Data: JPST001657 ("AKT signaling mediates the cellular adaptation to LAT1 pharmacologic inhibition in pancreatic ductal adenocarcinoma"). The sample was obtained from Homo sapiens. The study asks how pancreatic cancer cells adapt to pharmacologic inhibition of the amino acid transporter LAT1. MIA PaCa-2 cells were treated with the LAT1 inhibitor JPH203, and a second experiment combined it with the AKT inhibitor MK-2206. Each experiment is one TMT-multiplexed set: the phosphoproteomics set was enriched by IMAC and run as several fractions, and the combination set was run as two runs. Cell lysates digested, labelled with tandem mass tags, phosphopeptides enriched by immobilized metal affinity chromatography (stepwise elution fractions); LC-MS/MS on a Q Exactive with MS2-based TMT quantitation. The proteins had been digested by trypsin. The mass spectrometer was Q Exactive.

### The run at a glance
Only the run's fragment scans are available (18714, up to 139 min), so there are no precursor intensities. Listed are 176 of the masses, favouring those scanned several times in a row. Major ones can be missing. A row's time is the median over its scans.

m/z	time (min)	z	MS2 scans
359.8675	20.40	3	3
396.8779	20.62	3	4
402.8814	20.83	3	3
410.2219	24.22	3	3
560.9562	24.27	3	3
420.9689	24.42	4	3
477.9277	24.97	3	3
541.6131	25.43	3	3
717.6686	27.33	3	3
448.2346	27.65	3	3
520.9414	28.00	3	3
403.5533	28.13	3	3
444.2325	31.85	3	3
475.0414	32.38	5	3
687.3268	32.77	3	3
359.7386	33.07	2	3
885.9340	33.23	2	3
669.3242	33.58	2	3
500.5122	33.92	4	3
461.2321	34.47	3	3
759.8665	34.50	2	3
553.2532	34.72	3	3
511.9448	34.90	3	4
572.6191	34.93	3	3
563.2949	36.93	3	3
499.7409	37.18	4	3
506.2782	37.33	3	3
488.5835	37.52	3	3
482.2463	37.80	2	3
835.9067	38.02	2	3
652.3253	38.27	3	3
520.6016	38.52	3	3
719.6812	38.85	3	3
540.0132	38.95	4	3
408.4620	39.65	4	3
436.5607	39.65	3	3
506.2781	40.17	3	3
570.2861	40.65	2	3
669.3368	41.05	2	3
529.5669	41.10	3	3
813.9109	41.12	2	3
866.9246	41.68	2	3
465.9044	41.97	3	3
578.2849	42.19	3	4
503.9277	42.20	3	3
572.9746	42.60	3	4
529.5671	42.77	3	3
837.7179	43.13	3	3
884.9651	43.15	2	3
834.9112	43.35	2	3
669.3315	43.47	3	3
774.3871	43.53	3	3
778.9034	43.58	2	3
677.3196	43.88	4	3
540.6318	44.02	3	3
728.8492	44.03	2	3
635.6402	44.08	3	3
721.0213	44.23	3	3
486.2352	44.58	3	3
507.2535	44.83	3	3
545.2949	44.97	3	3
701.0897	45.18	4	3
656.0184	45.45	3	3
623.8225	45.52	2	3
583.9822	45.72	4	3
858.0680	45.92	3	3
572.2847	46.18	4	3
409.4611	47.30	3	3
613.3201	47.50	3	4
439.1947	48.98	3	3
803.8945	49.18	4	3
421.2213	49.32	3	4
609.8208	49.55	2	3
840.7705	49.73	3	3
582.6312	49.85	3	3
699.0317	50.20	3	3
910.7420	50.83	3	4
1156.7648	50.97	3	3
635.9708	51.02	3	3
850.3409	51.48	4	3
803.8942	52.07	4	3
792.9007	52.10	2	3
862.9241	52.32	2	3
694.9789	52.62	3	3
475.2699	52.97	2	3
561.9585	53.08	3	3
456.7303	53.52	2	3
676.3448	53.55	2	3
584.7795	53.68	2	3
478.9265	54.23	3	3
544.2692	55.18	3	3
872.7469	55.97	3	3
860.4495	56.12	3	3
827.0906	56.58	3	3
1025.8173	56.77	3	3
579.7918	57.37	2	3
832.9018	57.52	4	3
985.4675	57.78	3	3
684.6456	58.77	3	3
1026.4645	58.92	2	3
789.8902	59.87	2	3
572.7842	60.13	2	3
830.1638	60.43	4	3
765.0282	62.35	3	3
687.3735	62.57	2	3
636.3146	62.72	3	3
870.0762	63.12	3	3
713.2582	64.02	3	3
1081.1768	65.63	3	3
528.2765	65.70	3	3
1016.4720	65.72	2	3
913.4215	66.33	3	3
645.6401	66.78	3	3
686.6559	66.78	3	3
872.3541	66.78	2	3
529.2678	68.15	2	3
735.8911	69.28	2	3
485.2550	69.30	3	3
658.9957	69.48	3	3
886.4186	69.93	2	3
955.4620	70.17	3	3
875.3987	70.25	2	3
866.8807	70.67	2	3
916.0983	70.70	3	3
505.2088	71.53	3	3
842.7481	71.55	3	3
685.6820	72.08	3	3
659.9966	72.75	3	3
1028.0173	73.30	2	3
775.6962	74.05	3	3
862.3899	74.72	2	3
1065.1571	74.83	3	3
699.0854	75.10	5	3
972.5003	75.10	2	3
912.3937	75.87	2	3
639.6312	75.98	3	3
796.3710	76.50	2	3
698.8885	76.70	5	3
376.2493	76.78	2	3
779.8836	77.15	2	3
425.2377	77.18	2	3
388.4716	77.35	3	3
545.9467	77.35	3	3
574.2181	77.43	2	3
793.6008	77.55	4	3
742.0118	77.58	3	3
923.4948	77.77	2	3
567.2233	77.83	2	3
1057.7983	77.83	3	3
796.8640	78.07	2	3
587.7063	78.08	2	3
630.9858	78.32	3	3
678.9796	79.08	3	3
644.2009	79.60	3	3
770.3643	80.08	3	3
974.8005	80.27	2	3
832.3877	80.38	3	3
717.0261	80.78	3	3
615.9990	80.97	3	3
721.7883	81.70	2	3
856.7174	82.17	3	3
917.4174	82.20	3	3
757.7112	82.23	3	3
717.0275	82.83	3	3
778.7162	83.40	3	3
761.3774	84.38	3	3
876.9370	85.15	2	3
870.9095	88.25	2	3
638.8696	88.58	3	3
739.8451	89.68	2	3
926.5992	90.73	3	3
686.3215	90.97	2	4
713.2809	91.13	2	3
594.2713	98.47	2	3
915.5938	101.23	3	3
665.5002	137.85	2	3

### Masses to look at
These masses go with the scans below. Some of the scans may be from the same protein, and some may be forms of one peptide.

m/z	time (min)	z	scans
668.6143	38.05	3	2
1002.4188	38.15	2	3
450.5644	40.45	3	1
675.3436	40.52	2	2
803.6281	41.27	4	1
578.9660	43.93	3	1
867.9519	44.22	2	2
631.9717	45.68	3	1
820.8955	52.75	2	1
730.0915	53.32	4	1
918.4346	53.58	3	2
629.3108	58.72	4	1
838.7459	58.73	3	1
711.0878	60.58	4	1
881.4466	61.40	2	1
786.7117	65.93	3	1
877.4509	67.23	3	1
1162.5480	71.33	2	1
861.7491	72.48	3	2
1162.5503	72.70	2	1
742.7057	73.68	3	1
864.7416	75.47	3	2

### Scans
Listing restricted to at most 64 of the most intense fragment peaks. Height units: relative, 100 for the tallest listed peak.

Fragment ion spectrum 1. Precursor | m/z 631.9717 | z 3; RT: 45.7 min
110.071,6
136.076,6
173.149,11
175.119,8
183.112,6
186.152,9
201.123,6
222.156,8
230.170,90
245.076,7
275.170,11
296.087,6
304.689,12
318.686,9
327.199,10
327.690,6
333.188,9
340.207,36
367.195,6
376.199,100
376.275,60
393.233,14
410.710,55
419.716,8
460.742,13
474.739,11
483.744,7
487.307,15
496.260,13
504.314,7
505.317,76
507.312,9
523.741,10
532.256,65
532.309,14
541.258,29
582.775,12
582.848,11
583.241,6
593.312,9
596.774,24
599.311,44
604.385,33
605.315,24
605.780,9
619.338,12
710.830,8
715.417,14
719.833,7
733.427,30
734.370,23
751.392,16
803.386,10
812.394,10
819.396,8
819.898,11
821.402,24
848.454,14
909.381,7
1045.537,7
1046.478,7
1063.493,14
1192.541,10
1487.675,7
Peptide call: [TMT6plex]-YRSDS[Phospho]QDEVEK[TMT6plex] [very strong]
Fragment ions: 376.275 y1 +K[TMT6plex], 505.317 y2 +E, 604.385 y3 +V, 733.427 y4 +E, 848.454 y5 +D, 393.233 b1 +[TMT6plex]-Y, 275.170 b2 2+ +R, 318.686 b3 2+ +S, 751.392 b4 +D, 376.199 b4 2+, 487.307 y2-H2O, 715.417 y4-H2O, 1045.537 y7-H3PO4, 532.309 b2-NH3, 619.338 b3-NH3, 734.370 b4-NH3, 367.195 b4-H2O 2+, 410.710 b5-H3PO4 2+, 474.739 b6-H3PO4 2+, 1063.493 b7-H3PO4, 532.256 b7-H3PO4 2+, 1192.541 b8-H3PO4, 596.774 b8-H3PO4 2+, 710.830 b10-H3PO4 2+, 599.311 precursor-H3PO4 3+, 245.076 internal DE, 136.076 imm. Y, 230.170 whole tag

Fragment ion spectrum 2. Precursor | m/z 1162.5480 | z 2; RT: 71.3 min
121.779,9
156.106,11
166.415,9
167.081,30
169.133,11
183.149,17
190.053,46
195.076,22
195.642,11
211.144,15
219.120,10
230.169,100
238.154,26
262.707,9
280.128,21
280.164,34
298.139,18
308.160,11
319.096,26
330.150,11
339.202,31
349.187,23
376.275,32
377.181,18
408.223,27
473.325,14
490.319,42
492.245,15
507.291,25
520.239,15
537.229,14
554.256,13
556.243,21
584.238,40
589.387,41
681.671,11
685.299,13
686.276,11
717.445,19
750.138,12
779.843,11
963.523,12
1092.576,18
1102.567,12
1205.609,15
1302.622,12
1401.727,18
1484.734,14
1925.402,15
Peptide call: [Acetyl]-M[Oxidation]EVS[Phospho]PLQPVNENMQVNK[TMT6plex] [very strong]
Fragment ions: 376.275 y1 +K[TMT6plex], 490.319 y2 +N, 589.387 y3 +V, 717.445 y4 +Q, 1205.609 y8, 1401.727 y10 +PV, 190.053 b1 +[Acetyl]-M[Oxidation], 319.096 b2 +E, 584.238 b5-H3PO4, 339.202 internal PLQ, 554.256 internal PVNEN, 685.299 internal PVNENM, 230.169 whole tag

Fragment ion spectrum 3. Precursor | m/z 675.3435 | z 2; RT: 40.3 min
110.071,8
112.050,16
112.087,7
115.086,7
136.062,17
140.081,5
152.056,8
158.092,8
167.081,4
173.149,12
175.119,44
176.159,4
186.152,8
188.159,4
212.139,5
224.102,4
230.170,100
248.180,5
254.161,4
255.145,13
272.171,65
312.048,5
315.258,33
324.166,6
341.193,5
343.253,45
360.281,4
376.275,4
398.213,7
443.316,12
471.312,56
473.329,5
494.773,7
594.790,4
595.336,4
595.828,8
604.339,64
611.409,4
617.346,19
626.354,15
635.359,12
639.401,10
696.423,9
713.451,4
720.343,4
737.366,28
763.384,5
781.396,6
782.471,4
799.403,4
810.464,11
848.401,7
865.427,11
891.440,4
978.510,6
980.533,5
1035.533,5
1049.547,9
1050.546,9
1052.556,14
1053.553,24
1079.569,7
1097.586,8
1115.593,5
Peptide call: [TMT6plex]-IQPAGNTS[Phospho]PR [very strong]
Fragment ions: 175.119 y1 +R, 272.171 y2 +P, 343.253 b1 +[TMT6plex]-I, 471.312 b2 +Q, 639.401 b4 +PA, 696.423 b5 +G, 810.464 b6 +N, 158.092 y1-NH3, 254.161 y2-H2O, 255.145 y2-NH3, 341.193 y3-H3PO4, 781.396 y8-H3PO4, 980.533 b8-H3PO4, 315.258 a1, 443.316 a2, 611.409 a4, 782.471 a6, 626.354 precursor-H3PO4 2+, 112.087 imm. R-NH3, 230.170 whole tag

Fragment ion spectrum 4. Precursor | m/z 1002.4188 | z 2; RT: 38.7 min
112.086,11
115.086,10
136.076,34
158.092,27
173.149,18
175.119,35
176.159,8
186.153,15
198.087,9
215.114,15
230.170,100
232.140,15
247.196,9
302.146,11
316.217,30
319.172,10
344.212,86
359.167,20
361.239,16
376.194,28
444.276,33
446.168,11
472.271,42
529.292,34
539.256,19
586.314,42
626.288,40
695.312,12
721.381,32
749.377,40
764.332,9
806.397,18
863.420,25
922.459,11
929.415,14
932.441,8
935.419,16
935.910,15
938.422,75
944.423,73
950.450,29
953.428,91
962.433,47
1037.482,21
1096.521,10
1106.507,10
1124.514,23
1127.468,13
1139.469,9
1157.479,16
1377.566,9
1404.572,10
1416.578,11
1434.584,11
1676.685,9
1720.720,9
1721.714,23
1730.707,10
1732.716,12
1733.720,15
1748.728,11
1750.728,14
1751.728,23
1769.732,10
Peptide call: [TMT6plex]-NQGGYGGSSSSS[Phospho]SYGSGR [strong]
Fragment ions: 175.119 y1 +R, 232.140 y2 +G, 319.172 y3 +S, 376.194 y4 +G, 539.256 y5 +Y, 626.288 y6 +S, 344.212 b1 +[TMT6plex]-N, 472.271 b2 +Q, 529.292 b3 +G, 586.314 b4 +G, 749.377 b5 +Y, 806.397 b6 +G, 863.420 b7 +G, 950.450 b8 +S, 1037.482 b9 +S, 1124.514 b10 +S, 158.092 y1-NH3, 215.114 y2-NH3, 302.146 y3-NH3, 359.167 y4-NH3, 695.312 y7-H3PO4, 1157.479 y13-H3PO4, 1377.566 y15-H3PO4, 1434.584 y16-H3PO4, 932.441 b8-H2O, 1106.507 b10-H2O, 316.217 a1, 444.276 a2, 721.381 a5, 922.459 a8, 1096.521 a10, 953.428 precursor-H3PO4 2+, 112.086 imm. R-NH3, 136.076 imm. Y, 230.170 whole tag

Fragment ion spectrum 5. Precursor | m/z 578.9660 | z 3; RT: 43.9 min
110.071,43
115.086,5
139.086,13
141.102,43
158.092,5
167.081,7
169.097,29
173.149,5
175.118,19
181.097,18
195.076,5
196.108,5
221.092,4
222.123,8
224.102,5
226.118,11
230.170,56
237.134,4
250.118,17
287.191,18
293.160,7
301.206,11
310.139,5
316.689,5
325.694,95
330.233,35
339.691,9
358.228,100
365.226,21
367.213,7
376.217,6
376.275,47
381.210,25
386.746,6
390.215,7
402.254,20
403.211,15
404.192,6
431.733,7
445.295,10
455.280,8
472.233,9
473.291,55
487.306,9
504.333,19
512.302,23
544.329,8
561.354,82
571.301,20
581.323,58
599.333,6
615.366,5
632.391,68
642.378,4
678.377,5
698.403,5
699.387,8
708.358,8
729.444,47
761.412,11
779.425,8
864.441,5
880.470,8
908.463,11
Peptide call: [TMT6plex]-GAPGS[Phospho]PTEPAGQK[TMT6plex] [strong]; [TMT6plex]-GAPGSPT[Phospho]EPAGQK[TMT6plex] [very weak]
Fragment ions, assuming the first: 376.275 y1 +K[TMT6plex], 504.333 y2 +Q, 561.354 y3 +G, 632.391 y4 +A, 729.444 y5 +P, 365.226 y5 2+, 287.191 b1 +[TMT6plex]-G, 358.228 b2 +A, 455.280 b3 +P, 512.302 b4 +G, 487.306 y2-NH3, 544.329 y3-NH3, 615.366 y4-NH3, 581.323 b5-H3PO4, 678.377 b6-H3PO4, 779.425 b7-H3PO4, 908.463 b8-H3PO4, 330.233 a2, 141.102 internal AP-CO, 169.097 internal AP, 226.118 internal APG, 230.170 whole tag

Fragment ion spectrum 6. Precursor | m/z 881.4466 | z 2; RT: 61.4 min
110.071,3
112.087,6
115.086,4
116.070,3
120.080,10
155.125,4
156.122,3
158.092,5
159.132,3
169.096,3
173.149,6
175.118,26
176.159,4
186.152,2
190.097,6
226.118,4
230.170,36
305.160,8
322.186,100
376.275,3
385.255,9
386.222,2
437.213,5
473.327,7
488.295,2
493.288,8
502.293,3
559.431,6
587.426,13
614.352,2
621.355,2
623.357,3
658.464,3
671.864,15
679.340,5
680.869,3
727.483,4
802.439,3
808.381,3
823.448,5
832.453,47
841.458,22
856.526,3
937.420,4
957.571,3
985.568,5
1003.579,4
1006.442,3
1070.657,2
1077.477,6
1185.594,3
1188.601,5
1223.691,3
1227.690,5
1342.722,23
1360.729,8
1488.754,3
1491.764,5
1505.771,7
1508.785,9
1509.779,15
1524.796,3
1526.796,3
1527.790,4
Peptide call: [TMT6plex]-K[TMT6plex]AS[Phospho]EEIEDFR [very strong]
Fragment ions: 175.118 y1 +R, 322.186 y2 +F, 437.213 y3 +D, 679.340 y5 +IE, 808.381 y6 +E, 937.420 y7 +E, 587.426 b1 +[TMT6plex]-K[TMT6plex], 658.464 b2 +A, 158.092 y1-NH3, 305.160 y2-NH3, 1006.442 y8-H3PO4, 1077.477 y9-H3PO4, 727.483 b3-H3PO4, 856.526 b4-H3PO4, 985.568 b5-H3PO4, 493.288 b5-H3PO4 2+, 1227.690 b7-H3PO4, 614.352 b7-H3PO4 2+, 1342.722 b8-H3PO4, 671.864 b8-H3PO4 2+, 559.431 a1, 832.453 precursor-H3PO4 2+, 112.087 imm. R-NH3, 120.080 imm. F, 230.170 whole tag

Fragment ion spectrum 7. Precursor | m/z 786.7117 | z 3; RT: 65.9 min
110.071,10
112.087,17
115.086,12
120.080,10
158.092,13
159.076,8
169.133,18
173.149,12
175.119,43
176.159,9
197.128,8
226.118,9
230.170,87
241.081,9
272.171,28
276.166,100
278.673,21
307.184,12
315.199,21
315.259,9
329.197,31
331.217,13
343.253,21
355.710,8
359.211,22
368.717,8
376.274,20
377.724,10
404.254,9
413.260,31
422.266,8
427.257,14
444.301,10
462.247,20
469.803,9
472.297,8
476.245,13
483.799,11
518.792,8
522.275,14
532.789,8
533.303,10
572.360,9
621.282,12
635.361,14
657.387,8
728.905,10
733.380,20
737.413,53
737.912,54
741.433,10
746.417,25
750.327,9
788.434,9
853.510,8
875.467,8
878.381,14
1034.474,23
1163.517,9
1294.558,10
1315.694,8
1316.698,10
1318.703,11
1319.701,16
Peptide call: [TMT6plex]-RTS[Phospho]TPVIMEGVQEETDTR [weak]; [TMT6plex]-RT[Phospho]STPVIMEGVQEETDTR [very weak]; [TMT6plex]-RTST[Phospho]PVIMEGVQEETDTR [very weak]
Fragment ions, assuming the first: 175.119 y1 +R, 276.166 y2 +T, 621.282 y5 +ETD, 750.327 y6 +E, 878.381 y7 +Q, 1034.474 y9 +GV, 1163.517 y10 +E, 1294.558 y11 +M, 476.245 b6 2+, 532.789 b7 2+ +I, 158.092 y1-NH3, 278.673 b3-H3PO4 2+, 657.387 b4-H3PO4, 329.197 b4-H3PO4 2+, 377.724 b5-H3PO4 2+, 853.510 b6-H3PO4, 427.257 b6-H3PO4 2+, 483.799 b7-H3PO4 2+, 112.087 imm. R-NH3, 230.170 whole tag

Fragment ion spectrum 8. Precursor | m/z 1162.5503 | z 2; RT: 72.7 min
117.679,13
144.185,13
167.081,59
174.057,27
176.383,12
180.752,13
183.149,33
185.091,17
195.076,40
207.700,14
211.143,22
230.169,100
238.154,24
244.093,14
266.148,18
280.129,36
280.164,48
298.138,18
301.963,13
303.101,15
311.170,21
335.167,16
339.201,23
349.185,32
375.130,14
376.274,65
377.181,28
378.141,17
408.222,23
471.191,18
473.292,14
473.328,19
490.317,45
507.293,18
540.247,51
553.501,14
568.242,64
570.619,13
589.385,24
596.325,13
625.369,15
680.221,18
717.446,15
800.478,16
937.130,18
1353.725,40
Same precursor as scan 2. A modification may sit on another residue here, which would move the fragments between the two sites. The peaks in common include scan 2's y1, y2, y3 and y4.
Peptide call: [Acetyl]-MEVS[Phospho]PLQPVNENM[Oxidation]QVNK[TMT6plex] [very strong]
Fragment ions: 376.274 y1 +K[TMT6plex], 490.317 y2 +N, 589.385 y3 +V, 717.446 y4 +Q, 174.057 b1 +[Acetyl]-M, 303.101 b2 +E, 473.292 y2-NH3, 800.478 y5-CH4SO, 1353.725 y10-CH4SO, 471.191 b4-H3PO4, 568.242 b5-H3PO4, 311.170 internal PVN, 339.201 internal PLQ, 378.141 internal S[Phospho]PL, 230.169 whole tag

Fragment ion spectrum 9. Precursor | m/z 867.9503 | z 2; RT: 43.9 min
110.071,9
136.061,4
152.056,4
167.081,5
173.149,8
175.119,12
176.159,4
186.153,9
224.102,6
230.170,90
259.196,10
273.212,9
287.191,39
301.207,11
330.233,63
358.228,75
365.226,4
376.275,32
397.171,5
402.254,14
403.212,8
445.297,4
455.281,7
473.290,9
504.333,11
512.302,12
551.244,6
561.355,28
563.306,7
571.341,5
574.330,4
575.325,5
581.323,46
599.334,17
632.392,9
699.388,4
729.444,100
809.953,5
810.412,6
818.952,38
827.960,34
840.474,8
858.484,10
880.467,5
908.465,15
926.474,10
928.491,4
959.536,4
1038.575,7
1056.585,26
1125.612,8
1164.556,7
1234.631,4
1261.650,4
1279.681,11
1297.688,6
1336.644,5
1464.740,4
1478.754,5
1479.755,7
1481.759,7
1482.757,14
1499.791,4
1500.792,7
The same neutral mass as scan 5, at another charge and at about the same time. Recurring here: that scan's b2, b3, b4, y1, y2, y3, y4 and y5.
Peptide call: [TMT6plex]-GAPGS[Phospho]PTEPAGQK[TMT6plex] [very strong]
Fragment ions: 376.275 y1 +K[TMT6plex], 504.333 y2 +Q, 561.355 y3 +G, 632.392 y4 +A, 729.444 y5 +P, 858.484 y6 +E, 959.536 y7 +T, 1056.585 y8 +P, 287.191 b1 +[TMT6plex]-G, 358.228 b2 +A, 455.281 b3 +P, 512.302 b4 +G, 840.474 y6-H2O, 1038.575 y8-H2O, 1125.612 y9-H3PO4, 563.306 y9-H3PO4 2+, 1279.681 y11-H3PO4, 581.323 b5-H3PO4, 908.465 b8-H3PO4, 259.196 a1, 330.233 a2, 818.952 precursor-H3PO4 2+, 230.170 whole tag

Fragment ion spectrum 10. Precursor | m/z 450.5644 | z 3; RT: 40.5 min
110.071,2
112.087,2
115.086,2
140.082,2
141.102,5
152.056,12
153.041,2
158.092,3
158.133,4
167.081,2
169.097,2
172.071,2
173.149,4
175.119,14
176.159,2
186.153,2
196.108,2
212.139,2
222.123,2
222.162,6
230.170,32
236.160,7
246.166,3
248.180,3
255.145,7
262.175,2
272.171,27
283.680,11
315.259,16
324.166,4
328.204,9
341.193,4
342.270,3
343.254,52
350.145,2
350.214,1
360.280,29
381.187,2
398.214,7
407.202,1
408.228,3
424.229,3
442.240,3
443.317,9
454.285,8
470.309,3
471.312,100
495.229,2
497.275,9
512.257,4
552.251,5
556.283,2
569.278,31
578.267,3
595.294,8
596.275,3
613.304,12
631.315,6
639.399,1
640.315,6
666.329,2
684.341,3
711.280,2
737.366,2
The same neutral mass as scan 3, in a different charge state and at about the same time. The peaks in common include that scan's b1, b2, b4, y1 and y2.
Peptide call: [TMT6plex]-IQPAGNTS[Phospho]PR [strong]; [TMT6plex]-IQPAGNT[Phospho]SPR [very weak]
Fragment ions, assuming the first: 175.119 y1 +R, 272.171 y2 +P, 711.280 y6, 343.254 b1 +[TMT6plex]-I, 471.312 b2 +Q, 639.399 b4 +PA, 158.092 y1-NH3, 255.145 y2-NH3, 341.193 y3-H3PO4, 442.240 y4-H3PO4, 556.283 y5-H3PO4, 613.304 y6-H3PO4, 684.341 y7-H3PO4, 454.285 b2-NH3, 315.259 a1, 443.317 a2, 141.102 internal PA-CO, 169.097 internal PA, 172.071 internal GN, 112.087 imm. R-NH3, 230.170 whole tag

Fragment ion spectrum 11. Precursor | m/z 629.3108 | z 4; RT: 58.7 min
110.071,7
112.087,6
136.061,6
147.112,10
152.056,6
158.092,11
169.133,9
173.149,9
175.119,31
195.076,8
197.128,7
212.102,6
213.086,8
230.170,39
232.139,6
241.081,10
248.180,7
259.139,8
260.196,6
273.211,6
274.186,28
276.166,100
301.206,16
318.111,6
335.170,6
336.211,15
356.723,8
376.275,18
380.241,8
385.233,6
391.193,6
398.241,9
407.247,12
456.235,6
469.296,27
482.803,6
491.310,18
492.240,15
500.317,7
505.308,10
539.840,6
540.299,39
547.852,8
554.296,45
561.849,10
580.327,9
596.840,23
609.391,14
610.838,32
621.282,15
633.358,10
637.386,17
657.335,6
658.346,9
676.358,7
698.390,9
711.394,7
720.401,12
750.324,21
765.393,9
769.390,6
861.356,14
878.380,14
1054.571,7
Peptide call: [TMT6plex]-RRTS[Phospho]TPVIMEGVQEETDTR [weak]; [TMT6plex]-RRT[Phospho]STPVIMEGVQEETDTR [very weak]; [TMT6plex]-RRTST[Phospho]PVIMEGVQEETDTR [very weak]
Fragment ions, assuming the first: 175.119 y1 +R, 276.166 y2 +T, 391.193 y3 +D, 492.240 y4 +T, 621.282 y5 +E, 750.324 y6 +E, 878.380 y7 +Q, 456.235 b5 2+, 554.296 b7 2+ +PV, 610.838 b8 2+ +I, 676.358 b9 2+ +M, 769.390 b11 2+ +EG, 158.092 y1-NH3, 259.139 y2-NH3, 861.356 y7-NH3, 356.723 b4-H3PO4 2+, 407.247 b5-H3PO4 2+, 505.308 b7-H3PO4 2+, 561.849 b8-H3PO4 2+, 720.401 b11-H3PO4 2+, 169.133 internal PV-CO, 197.128 internal PV, 318.111 internal MEG, 112.087 imm. R-NH3, 230.170 whole tag

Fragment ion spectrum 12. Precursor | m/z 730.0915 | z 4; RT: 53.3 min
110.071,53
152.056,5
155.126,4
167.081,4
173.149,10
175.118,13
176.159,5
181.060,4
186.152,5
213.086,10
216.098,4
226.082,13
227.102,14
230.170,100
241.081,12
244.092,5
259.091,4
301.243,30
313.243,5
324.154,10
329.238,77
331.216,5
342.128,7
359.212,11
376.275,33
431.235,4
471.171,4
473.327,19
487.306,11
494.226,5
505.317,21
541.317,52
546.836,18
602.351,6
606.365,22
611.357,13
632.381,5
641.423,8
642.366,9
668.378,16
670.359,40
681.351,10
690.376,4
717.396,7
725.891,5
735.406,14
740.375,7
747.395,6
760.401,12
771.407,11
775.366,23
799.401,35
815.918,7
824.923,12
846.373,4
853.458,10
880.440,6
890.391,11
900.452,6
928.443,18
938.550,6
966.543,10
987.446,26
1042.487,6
Peptide call: [TMT6plex]-VPDEEENEES[Phospho]DNEK[TMT6plex]ETEK[TMT6plex] [very strong]
Fragment ions: 376.275 y1 +K[TMT6plex], 505.317 y2 +E, 606.365 y3 +T, 735.406 y4 +E, 546.836 y5 2+ +K[TMT6plex], 611.357 y6 2+ +E, 668.378 y7 2+ +N, 725.891 y8 2+ +D, 329.238 b1 +[TMT6plex]-V, 541.317 b3 +PD, 670.359 b4 +E, 799.401 b5 +E, 928.443 b6 +E, 1042.487 b7 +N, 487.306 y2-H2O, 717.396 y4-H2O, 602.351 y6-H2O 2+, 760.401 y9-H3PO4 2+, 824.923 y10-H3PO4 2+, 301.243 a1, 642.366 a4, 771.407 a5, 900.452 a6, 213.086 internal PD, 216.098 internal EN-CO, 226.082 internal EN-H2O, 241.081 internal EE-H2O, 244.092 internal EN, 259.091 internal EE, 342.128 internal PDE, 471.171 internal PDEE, 230.170 whole tag

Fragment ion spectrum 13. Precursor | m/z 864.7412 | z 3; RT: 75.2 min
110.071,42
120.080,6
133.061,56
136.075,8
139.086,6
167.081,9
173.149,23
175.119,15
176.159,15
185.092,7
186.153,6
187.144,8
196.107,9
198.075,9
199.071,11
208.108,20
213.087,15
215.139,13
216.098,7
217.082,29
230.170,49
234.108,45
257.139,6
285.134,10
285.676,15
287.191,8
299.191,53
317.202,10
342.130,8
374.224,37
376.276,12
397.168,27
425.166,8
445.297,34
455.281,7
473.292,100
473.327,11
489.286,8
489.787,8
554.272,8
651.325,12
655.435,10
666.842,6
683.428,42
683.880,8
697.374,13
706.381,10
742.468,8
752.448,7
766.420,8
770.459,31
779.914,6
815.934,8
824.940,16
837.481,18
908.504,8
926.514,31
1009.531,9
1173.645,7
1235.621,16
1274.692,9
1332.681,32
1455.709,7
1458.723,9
Peptide call: [TMT6plex]-GSVPLSSS[Phospho]PPATHFPDETEITN [weak]; [TMT6plex]-GSVPLSS[Phospho]SPPATHFPDETEITN [very weak]
Fragment ions, assuming the first: 133.061 y1 +N, 234.108 y2 +T, 287.191 b1 +[TMT6plex]-G, 374.224 b2 +S, 473.292 b3 +V, 683.428 b5 +PL, 770.459 b6 +S, 216.098 y2-H2O, 217.082 y2-NH3, 455.281 b3-H2O, 752.448 b6-H2O, 926.514 b8-H3PO4, 445.297 a3, 655.435 a5, 742.468 a6, 185.092 internal PD-CO, 187.144 internal IT-CO, 213.087 internal PD, 215.139 internal IT, 257.139 internal HF-CO, 285.134 internal HF, 342.130 internal PDE, 554.272 internal PATHF, 651.325 internal PPATHF, 110.071 imm. H, 120.080 imm. F, 230.170 whole tag

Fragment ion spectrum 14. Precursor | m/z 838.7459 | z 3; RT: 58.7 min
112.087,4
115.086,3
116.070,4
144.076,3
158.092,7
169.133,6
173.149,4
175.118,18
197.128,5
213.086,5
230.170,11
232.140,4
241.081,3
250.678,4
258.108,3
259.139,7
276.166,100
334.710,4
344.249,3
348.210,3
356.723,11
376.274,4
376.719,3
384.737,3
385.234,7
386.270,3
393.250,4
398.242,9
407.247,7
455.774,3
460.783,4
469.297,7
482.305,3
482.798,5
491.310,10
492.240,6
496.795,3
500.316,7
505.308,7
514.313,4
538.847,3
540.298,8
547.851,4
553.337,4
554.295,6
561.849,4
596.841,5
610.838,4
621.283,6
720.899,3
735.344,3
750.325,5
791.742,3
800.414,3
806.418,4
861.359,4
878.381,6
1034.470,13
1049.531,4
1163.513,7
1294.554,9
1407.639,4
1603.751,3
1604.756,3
Peptide call: [TMT6plex]-RRTS[Phospho]TPVIMEGVQEETDTR [weak]; [TMT6plex]-RRT[Phospho]STPVIMEGVQEETDTR [very weak]; [TMT6plex]-RRTST[Phospho]PVIMEGVQEETDTR [very weak]
Fragment ions, assuming the first: 175.118 y1 +R, 276.166 y2 +T, 492.240 y4 +TD, 621.283 y5 +E, 750.325 y6 +E, 878.381 y7 +Q, 1034.470 y9 +GV, 1163.513 y10 +E, 1294.554 y11 +M, 1407.639 y12 +I, 1603.751 y14 +PV, 386.270 b1 +[TMT6plex]-R, 554.295 b7 2+, 610.838 b8 2+ +I, 158.092 y1-NH3, 259.139 y2-NH3, 861.359 y7-NH3, 356.723 b4-H3PO4 2+, 407.247 b5-H3PO4 2+, 455.774 b6-H3PO4 2+, 505.308 b7-H3PO4 2+, 561.849 b8-H3PO4 2+, 169.133 internal PV-CO, 197.128 internal PV, 258.108 internal QE, 112.087 imm. R-NH3, 230.170 whole tag, 1604.756 y14 iso1

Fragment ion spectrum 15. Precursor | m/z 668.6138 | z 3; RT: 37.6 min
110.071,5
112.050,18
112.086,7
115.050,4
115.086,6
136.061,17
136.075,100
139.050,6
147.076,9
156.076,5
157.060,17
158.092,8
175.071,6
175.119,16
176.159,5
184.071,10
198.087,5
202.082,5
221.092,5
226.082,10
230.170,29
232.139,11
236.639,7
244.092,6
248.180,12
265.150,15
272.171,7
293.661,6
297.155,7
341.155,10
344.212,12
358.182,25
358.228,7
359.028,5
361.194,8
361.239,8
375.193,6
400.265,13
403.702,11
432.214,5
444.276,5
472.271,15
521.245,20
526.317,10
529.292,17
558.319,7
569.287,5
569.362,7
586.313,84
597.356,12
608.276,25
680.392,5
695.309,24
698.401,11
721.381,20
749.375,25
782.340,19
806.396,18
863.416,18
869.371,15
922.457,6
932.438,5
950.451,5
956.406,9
Same neutral mass as scan 4, at another charge. A modification may sit on another residue here, which would move the fragments between the two sites. Recurring here: scan 4's b3, b4, b5, b6, b7, b8, y1 and y2.
Peptide call: [TMT6plex]-NQGGYGGSSSSSSYGS[Phospho]GR [very strong]
Fragment ions: 175.119 y1 +R, 232.139 y2 +G, 344.212 b1 +[TMT6plex]-N, 472.271 b2 +Q, 529.292 b3 +G, 586.313 b4 +G, 749.375 b5 +Y, 806.396 b6 +G, 863.416 b7 +G, 950.451 b8 +S, 158.092 y1-NH3, 358.182 y4-H3PO4, 521.245 y5-H3PO4, 608.276 y6-H3PO4, 695.309 y7-H3PO4, 782.340 y8-H3PO4, 869.371 y9-H3PO4, 956.406 y10-H3PO4, 569.287 b4-NH3, 932.438 b8-H2O, 444.276 a2, 558.319 a4, 721.381 a5, 922.457 a8, 115.050 internal GG, 147.076 internal SS-CO, 157.060 internal SS-H2O, 175.071 internal SS, 184.071 internal GGS-H2O, 202.082 internal GGS, 221.092 internal GY, 112.086 imm. R-NH3, 136.075 imm. Y, 230.170 whole tag

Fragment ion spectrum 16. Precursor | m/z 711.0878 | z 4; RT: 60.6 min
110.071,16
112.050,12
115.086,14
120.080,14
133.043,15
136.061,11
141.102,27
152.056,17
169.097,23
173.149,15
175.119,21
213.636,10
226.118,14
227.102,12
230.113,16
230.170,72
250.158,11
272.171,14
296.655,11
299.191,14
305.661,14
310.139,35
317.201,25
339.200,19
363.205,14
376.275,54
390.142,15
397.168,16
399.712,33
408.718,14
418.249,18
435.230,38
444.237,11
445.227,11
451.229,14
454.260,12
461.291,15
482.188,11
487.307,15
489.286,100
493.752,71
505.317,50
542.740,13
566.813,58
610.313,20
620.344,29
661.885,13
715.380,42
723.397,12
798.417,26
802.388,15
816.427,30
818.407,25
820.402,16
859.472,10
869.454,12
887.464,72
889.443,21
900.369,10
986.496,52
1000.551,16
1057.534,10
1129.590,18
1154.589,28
Peptide call: [TMT6plex]-STAPETAIEC[Carbamidomethyl]TQAPAPAS[Phospho]EDEK[TMT6plex] [very strong]
Fragment ions: 376.275 y1 +K[TMT6plex], 505.317 y2 +E, 620.344 y3 +D, 542.740 y7 2+, 317.201 b1 +[TMT6plex]-S, 418.249 b2 +T, 489.286 b3 +A, 715.380 b5 +PE, 816.427 b6 +T, 887.464 b7 +A, 1000.551 b8 +I, 1129.590 b9 +E, 487.307 y2-H2O, 818.407 y5-H3PO4, 889.443 y6-H3PO4, 445.227 y6-H3PO4 2+, 986.496 y7-H3PO4, 493.752 y7-H3PO4 2+, 1057.534 y8-H3PO4, 1154.589 y9-H3PO4, 798.417 b6-H2O, 869.454 b7-H2O, 461.291 a3, 859.472 a7, 141.102 internal AP-CO, 169.097 internal AP, 227.102 internal PE, 230.113 internal TQ, 390.142 internal C[Carbamidomethyl]TQ, 133.043 imm. C(cam), 230.170 whole tag

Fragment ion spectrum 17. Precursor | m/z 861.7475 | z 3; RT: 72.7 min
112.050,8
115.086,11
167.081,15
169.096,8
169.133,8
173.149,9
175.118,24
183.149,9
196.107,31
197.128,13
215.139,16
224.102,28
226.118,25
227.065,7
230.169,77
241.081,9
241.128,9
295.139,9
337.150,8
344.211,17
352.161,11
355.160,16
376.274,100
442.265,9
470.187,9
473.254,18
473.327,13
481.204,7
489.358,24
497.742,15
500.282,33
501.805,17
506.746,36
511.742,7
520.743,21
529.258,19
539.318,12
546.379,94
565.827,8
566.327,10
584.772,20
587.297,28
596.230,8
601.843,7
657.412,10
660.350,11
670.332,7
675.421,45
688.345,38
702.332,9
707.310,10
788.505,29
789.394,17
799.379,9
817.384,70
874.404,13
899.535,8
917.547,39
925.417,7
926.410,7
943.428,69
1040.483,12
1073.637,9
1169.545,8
Peptide call: [TMT6plex]-NENTEGS[Phospho]PQEDGVELEGLK[TMT6plex] [very strong]
Fragment ions: 376.274 y1 +K[TMT6plex], 489.358 y2 +L, 546.379 y3 +G, 675.421 y4 +E, 788.505 y5 +L, 917.547 y6 +E, 1073.637 y8 +GV, 344.211 b1 +[TMT6plex]-N, 473.254 b2 +E, 587.297 b3 +N, 688.345 b4 +T, 817.384 b5 +E, 874.404 b6 +G, 657.412 y4-H2O, 899.535 y6-H2O, 670.332 b4-H2O, 799.379 b5-H2O, 943.428 b7-H3PO4, 1040.483 b8-H3PO4, 660.350 a4, 789.394 a5, 226.118 internal PQ, 337.150 internal PQE-H2O, 355.160 internal PQE, 470.187 internal PQED, 230.169 whole tag

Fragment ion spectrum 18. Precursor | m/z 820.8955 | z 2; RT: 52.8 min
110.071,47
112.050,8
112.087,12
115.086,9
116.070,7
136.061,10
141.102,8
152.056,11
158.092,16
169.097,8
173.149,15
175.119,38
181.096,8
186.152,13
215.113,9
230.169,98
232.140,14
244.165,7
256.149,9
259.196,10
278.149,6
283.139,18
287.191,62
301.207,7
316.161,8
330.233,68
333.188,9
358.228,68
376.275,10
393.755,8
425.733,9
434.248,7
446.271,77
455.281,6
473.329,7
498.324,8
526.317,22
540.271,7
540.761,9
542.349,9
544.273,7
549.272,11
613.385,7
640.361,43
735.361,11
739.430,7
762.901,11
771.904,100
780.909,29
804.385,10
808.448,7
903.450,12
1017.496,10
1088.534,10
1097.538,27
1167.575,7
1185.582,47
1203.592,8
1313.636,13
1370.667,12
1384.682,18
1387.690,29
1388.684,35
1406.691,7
Peptide call: [TMT6plex]-GAPANVS[Phospho]SSDLTGR [strong]
Fragment ions: 175.119 y1 +R, 232.140 y2 +G, 333.188 y3 +T, 446.271 y4 +L, 735.361 y7 +SSD, 287.191 b1 +[TMT6plex]-G, 358.228 b2 +A, 455.281 b3 +P, 526.317 b4 +A, 640.361 b5 +N, 739.430 b6 +V, 158.092 y1-NH3, 215.113 y2-NH3, 316.161 y3-NH3, 544.273 y5-NH3, 804.385 y8-H3PO4, 903.450 y9-H3PO4, 1017.496 y10-H3PO4, 1088.534 y11-H3PO4, 1185.582 y12-H3PO4, 808.448 b7-H3PO4, 1097.538 b10-H3PO4, 259.196 a1, 330.233 a2, 498.324 a4, 771.904 precursor-H3PO4 2+, 141.102 internal AP-CO, 169.097 internal AP, 283.139 internal PAN, 112.087 imm. R-NH3, 230.169 whole tag

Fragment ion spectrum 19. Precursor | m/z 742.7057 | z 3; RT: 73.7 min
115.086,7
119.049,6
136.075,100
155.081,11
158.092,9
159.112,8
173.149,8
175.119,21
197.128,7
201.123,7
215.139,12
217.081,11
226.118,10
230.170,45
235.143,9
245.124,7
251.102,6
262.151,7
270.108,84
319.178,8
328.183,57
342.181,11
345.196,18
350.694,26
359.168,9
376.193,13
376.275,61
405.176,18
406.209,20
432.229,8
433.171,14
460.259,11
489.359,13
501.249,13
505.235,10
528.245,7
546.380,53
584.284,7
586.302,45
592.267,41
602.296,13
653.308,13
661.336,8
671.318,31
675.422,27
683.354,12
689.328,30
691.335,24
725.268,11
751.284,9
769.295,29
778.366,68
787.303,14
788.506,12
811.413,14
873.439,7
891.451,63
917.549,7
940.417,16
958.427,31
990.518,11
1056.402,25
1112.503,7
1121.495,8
Against scan 17, this peptide measures about 357.13 Da lighter. The peaks in common include scan 17's y1, y2, y3, y4, y5 and y6. Moved by the same mass: that scan's b5 to 460.259 (b2 here).
Peptide call: [TMT6plex]-TEGS[Phospho]PQEDGVELEGLK[TMT6plex] [very strong]
Fragment ions: 376.275 y1 +K[TMT6plex], 489.359 y2 +L, 546.380 y3 +G, 675.422 y4 +E, 788.506 y5 +L, 917.549 y6 +E, 460.259 b2 +[TMT6plex]-TE, 586.302 b4-H3PO4, 683.354 b5-H3PO4, 811.413 b6-H3PO4, 1112.503 b9-H3PO4, 230.170 whole tag

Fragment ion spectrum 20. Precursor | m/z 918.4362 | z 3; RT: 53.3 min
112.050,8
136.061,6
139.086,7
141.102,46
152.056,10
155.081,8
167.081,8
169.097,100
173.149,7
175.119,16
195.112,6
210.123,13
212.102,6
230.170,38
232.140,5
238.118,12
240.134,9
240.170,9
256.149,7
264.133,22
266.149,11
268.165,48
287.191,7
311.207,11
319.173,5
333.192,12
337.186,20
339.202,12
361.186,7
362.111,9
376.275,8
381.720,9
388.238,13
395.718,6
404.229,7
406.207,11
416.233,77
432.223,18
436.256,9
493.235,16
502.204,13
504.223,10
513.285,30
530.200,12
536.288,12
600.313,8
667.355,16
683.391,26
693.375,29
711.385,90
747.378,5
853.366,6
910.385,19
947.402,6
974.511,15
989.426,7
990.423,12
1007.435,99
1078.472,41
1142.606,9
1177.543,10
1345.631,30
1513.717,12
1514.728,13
Peptide call: [TMT6plex]-GEPPTPPS[Phospho]PAPAPAVAPGGSSESSSGR [strong]; [TMT6plex]-GEPPT[Phospho]PPSPAPAPAVAPGGSSESSSGR [very weak]
Fragment ions, assuming the first: 175.119 y1 +R, 232.140 y2 +G, 319.173 y3 +S, 406.207 y4 +S, 493.235 y5 +S, 853.366 y9, 910.385 y10 +G, 1007.435 y11 +P, 504.223 y11 2+, 1078.472 y12 +A, 1177.543 y13 +V, 1345.631 y15 +PA, 1513.717 y17 +PA, 287.191 b1 +[TMT6plex]-G, 416.233 b2 +E, 513.285 b3 +P, 711.385 b5 +PT, 238.118 y5-H2O 2+, 989.426 y11-H2O, 693.375 b5-H2O, 974.511 b8-H3PO4, 1142.606 b10-H3PO4, 388.238 a2, 683.391 a5, 141.102 internal PA-CO, 155.081 internal PG, 169.097 internal PA, 195.112 internal PP, 212.102 internal PGG, 240.134 internal APA, 266.149 internal PAP, 268.165 internal PAV, 337.186 internal PAPA, 339.202 internal APAV, 362.111 internal PPS[Phospho], 436.256 internal PAPAV, 530.200 internal PPS[Phospho]PA, 230.170 whole tag, 1514.728 y17 iso1

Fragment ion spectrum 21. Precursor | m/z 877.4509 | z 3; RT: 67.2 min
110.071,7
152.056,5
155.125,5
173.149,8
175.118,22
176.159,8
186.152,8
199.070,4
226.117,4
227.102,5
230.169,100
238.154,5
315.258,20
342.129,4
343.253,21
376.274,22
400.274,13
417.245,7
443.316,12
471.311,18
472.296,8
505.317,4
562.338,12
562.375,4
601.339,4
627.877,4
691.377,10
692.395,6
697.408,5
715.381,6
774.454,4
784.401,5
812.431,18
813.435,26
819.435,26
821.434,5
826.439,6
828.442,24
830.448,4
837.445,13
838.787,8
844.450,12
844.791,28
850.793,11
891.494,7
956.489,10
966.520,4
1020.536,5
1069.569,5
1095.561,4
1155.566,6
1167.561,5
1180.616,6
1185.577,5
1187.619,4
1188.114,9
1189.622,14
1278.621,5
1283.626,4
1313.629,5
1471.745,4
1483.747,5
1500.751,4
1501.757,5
Peptide call: [TMT6plex]-IEENS[Phospho]LK[TMT6plex]EEESIEGEK[TMT6plex] [very strong]
Fragment ions: 376.274 y1 +K[TMT6plex], 505.317 y2 +E, 562.338 y3 +G, 691.377 y4 +E, 891.494 y6 +SI, 1020.536 y7 +E, 1278.621 y9 +EE, 343.253 b1 +[TMT6plex]-I, 472.296 b2 +E, 601.339 b3 +E, 715.381 b4 +N, 966.520 y13-H3PO4 2+, 1095.561 y15-H3PO4 2+, 784.401 b5-H3PO4, 627.877 b7-H3PO4 2+, 692.395 b8-H3PO4 2+, 821.434 b10-H3PO4 2+, 315.258 a1, 844.791 precursor-H3PO4 3+, 230.169 whole tag

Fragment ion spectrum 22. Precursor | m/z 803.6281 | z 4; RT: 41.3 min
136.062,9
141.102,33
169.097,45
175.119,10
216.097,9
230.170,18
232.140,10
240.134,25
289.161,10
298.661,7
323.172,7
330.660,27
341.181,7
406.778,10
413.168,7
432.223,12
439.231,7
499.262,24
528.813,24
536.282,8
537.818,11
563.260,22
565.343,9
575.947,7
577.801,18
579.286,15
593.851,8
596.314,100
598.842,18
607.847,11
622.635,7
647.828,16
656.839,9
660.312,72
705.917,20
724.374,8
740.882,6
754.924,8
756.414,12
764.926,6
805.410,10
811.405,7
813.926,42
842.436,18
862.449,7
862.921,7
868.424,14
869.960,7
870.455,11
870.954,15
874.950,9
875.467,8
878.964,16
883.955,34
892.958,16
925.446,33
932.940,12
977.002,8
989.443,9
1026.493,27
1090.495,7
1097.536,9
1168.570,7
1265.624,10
Peptide call: [TMT6plex]-RK[TMT6plex]S[Phospho]EDGTPAEDGTPAATGGSQPPSM[Oxidation]GR [strong]
Fragment ions: 175.119 y1 +R, 232.140 y2 +G, 563.260 y5 +PSM[Oxidation], 660.312 y6 +P, 330.660 y6 2+, 989.443 y10, 1090.495 y11 +T, 577.801 b5 2+, 656.839 b7 2+ +GT, 740.882 b9 2+ +PA, 805.410 b10 2+ +E, 862.921 b11 2+ +D, 499.262 y5-CH4SO, 596.314 y6-CH4SO, 298.661 y6-CH4SO 2+, 724.374 y7-CH4SO, 811.405 y8-CH4SO, 868.424 y9-CH4SO, 925.446 y10-CH4SO, 1026.493 y11-CH4SO, 1097.536 y12-CH4SO, 1168.570 y13-CH4SO, 1265.624 y14-CH4SO, 406.778 b3-H3PO4 2+, 528.813 b5-H3PO4 2+, 607.847 b7-H3PO4 2+, 647.828 b7-H2O 2+, 756.414 b10-H3PO4 2+, 813.926 b11-H3PO4 2+, 842.436 b12-H3PO4 2+, 892.958 b13-H3PO4 2+, 932.940 b13-H2O 2+, 977.002 b15-H3PO4 2+, 216.097 internal TGG, 240.134 internal PAA, 323.172 internal QPP, 341.181 internal TPAA, 413.168 internal PAED, 230.170 whole tag

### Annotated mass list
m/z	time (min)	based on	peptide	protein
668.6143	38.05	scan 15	[TMT6plex]-NQGGYGGSSSSSSYGS[Phospho]GR	HNRNPA1 (or a close relative)
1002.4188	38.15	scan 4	[TMT6plex]-NQGGYGGSSSSS[Phospho]SYGSGR	HNRNPA1 (or a close relative)
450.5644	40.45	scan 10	[TMT6plex]-IQPAGNTS[Phospho]PR (site uncertain)	CSNK1E
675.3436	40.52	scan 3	[TMT6plex]-IQPAGNTS[Phospho]PR	CSNK1E
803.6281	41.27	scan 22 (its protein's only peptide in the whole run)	[TMT6plex]-RK[TMT6plex]S[Phospho]EDGTPAEDGTPAATGGSQPPSM[Oxidation]GR	MYBBP1A (rests on one peptide)
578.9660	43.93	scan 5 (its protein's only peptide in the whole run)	[TMT6plex]-GAPGS[Phospho]PTEPAGQK[TMT6plex] (site uncertain)	MYBBP1A (rests on one peptide)
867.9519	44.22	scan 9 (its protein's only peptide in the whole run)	[TMT6plex]-GAPGS[Phospho]PTEPAGQK[TMT6plex]	MYBBP1A (rests on one peptide)
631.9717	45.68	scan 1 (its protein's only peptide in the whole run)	[TMT6plex]-YRSDS[Phospho]QDEVEK[TMT6plex]	MTFR1 (rests on one peptide)
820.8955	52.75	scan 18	[TMT6plex]-GAPANVS[Phospho]SSDLTGR	CSNK1E
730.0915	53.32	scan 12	[TMT6plex]-VPDEEENEES[Phospho]DNEK[TMT6plex]ETEK[TMT6plex]	TOP2A
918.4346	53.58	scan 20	[TMT6plex]-GEPPTPPS[Phospho]PAPAPAVAPGGSSESSSGR (site uncertain)	CIC
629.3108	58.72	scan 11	[TMT6plex]-RRTS[Phospho]TPVIMEGVQEETDTR (site uncertain)	BOD1L1
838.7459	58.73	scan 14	[TMT6plex]-RRTS[Phospho]TPVIMEGVQEETDTR (site uncertain)	BOD1L1
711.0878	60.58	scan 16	[TMT6plex]-STAPETAIEC[Carbamidomethyl]TQAPAPAS[Phospho]EDEK[TMT6plex]	CHD4
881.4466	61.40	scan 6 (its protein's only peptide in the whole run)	[TMT6plex]-K[TMT6plex]AS[Phospho]EEIEDFR	IFT43 (rests on one peptide)
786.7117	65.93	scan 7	[TMT6plex]-RTS[Phospho]TPVIMEGVQEETDTR (site uncertain)	BOD1L1
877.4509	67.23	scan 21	[TMT6plex]-IEENS[Phospho]LK[TMT6plex]EEESIEGEK[TMT6plex]	CHD4
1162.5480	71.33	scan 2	[Acetyl]-M[Oxidation]EVS[Phospho]PLQPVNENMQVNK[TMT6plex]	TOP2A
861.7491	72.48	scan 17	[TMT6plex]-NENTEGS[Phospho]PQEDGVELEGLK[TMT6plex]	TOP2A
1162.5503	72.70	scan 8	[Acetyl]-MEVS[Phospho]PLQPVNENM[Oxidation]QVNK[TMT6plex]	TOP2A
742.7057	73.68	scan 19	[TMT6plex]-TEGS[Phospho]PQEDGVELEGLK[TMT6plex]	TOP2A
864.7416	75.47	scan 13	[TMT6plex]-GSVPLSSS[Phospho]PPATHFPDETEITN (site uncertain)	TOP2A

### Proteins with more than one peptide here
- Scans 2, 8, 12, 13, 17 and 19: 5 peptides of DNA topoisomerase 2-alpha (TOP2A, P11388). These scans cover residues 1-17, 1097-1114, 1241-1259 and 1386-1407 of its 1531 residues.
- Scans 3, 10 and 18: 2 peptides of Casein kinase I isoform epsilon (CSNK1E, P49674). These scans cover residues 356-365 and 383-396 of its 416 residues.
- Scans 5, 9 and 22: 2 peptides of Myb-binding protein 1A (MYBBP1A, Q9BQG0). These scans cover residues 1184-1210 and 1263-1275 of its 1328 residues.
- Scans 7, 11 and 14: 2 peptides of Biorientation of chromosomes in cell division protein 1-like 1 (BOD1L1, Q8NFC6). These scans cover residues 656-674 of its 3051 residues.
- Scans 16 and 21: 2 peptides of Chromodomain-helicase-DNA-binding protein 4 (CHD4, Q14839). These scans cover residues 1566-1581 and 1585-1606 of its 1912 residues.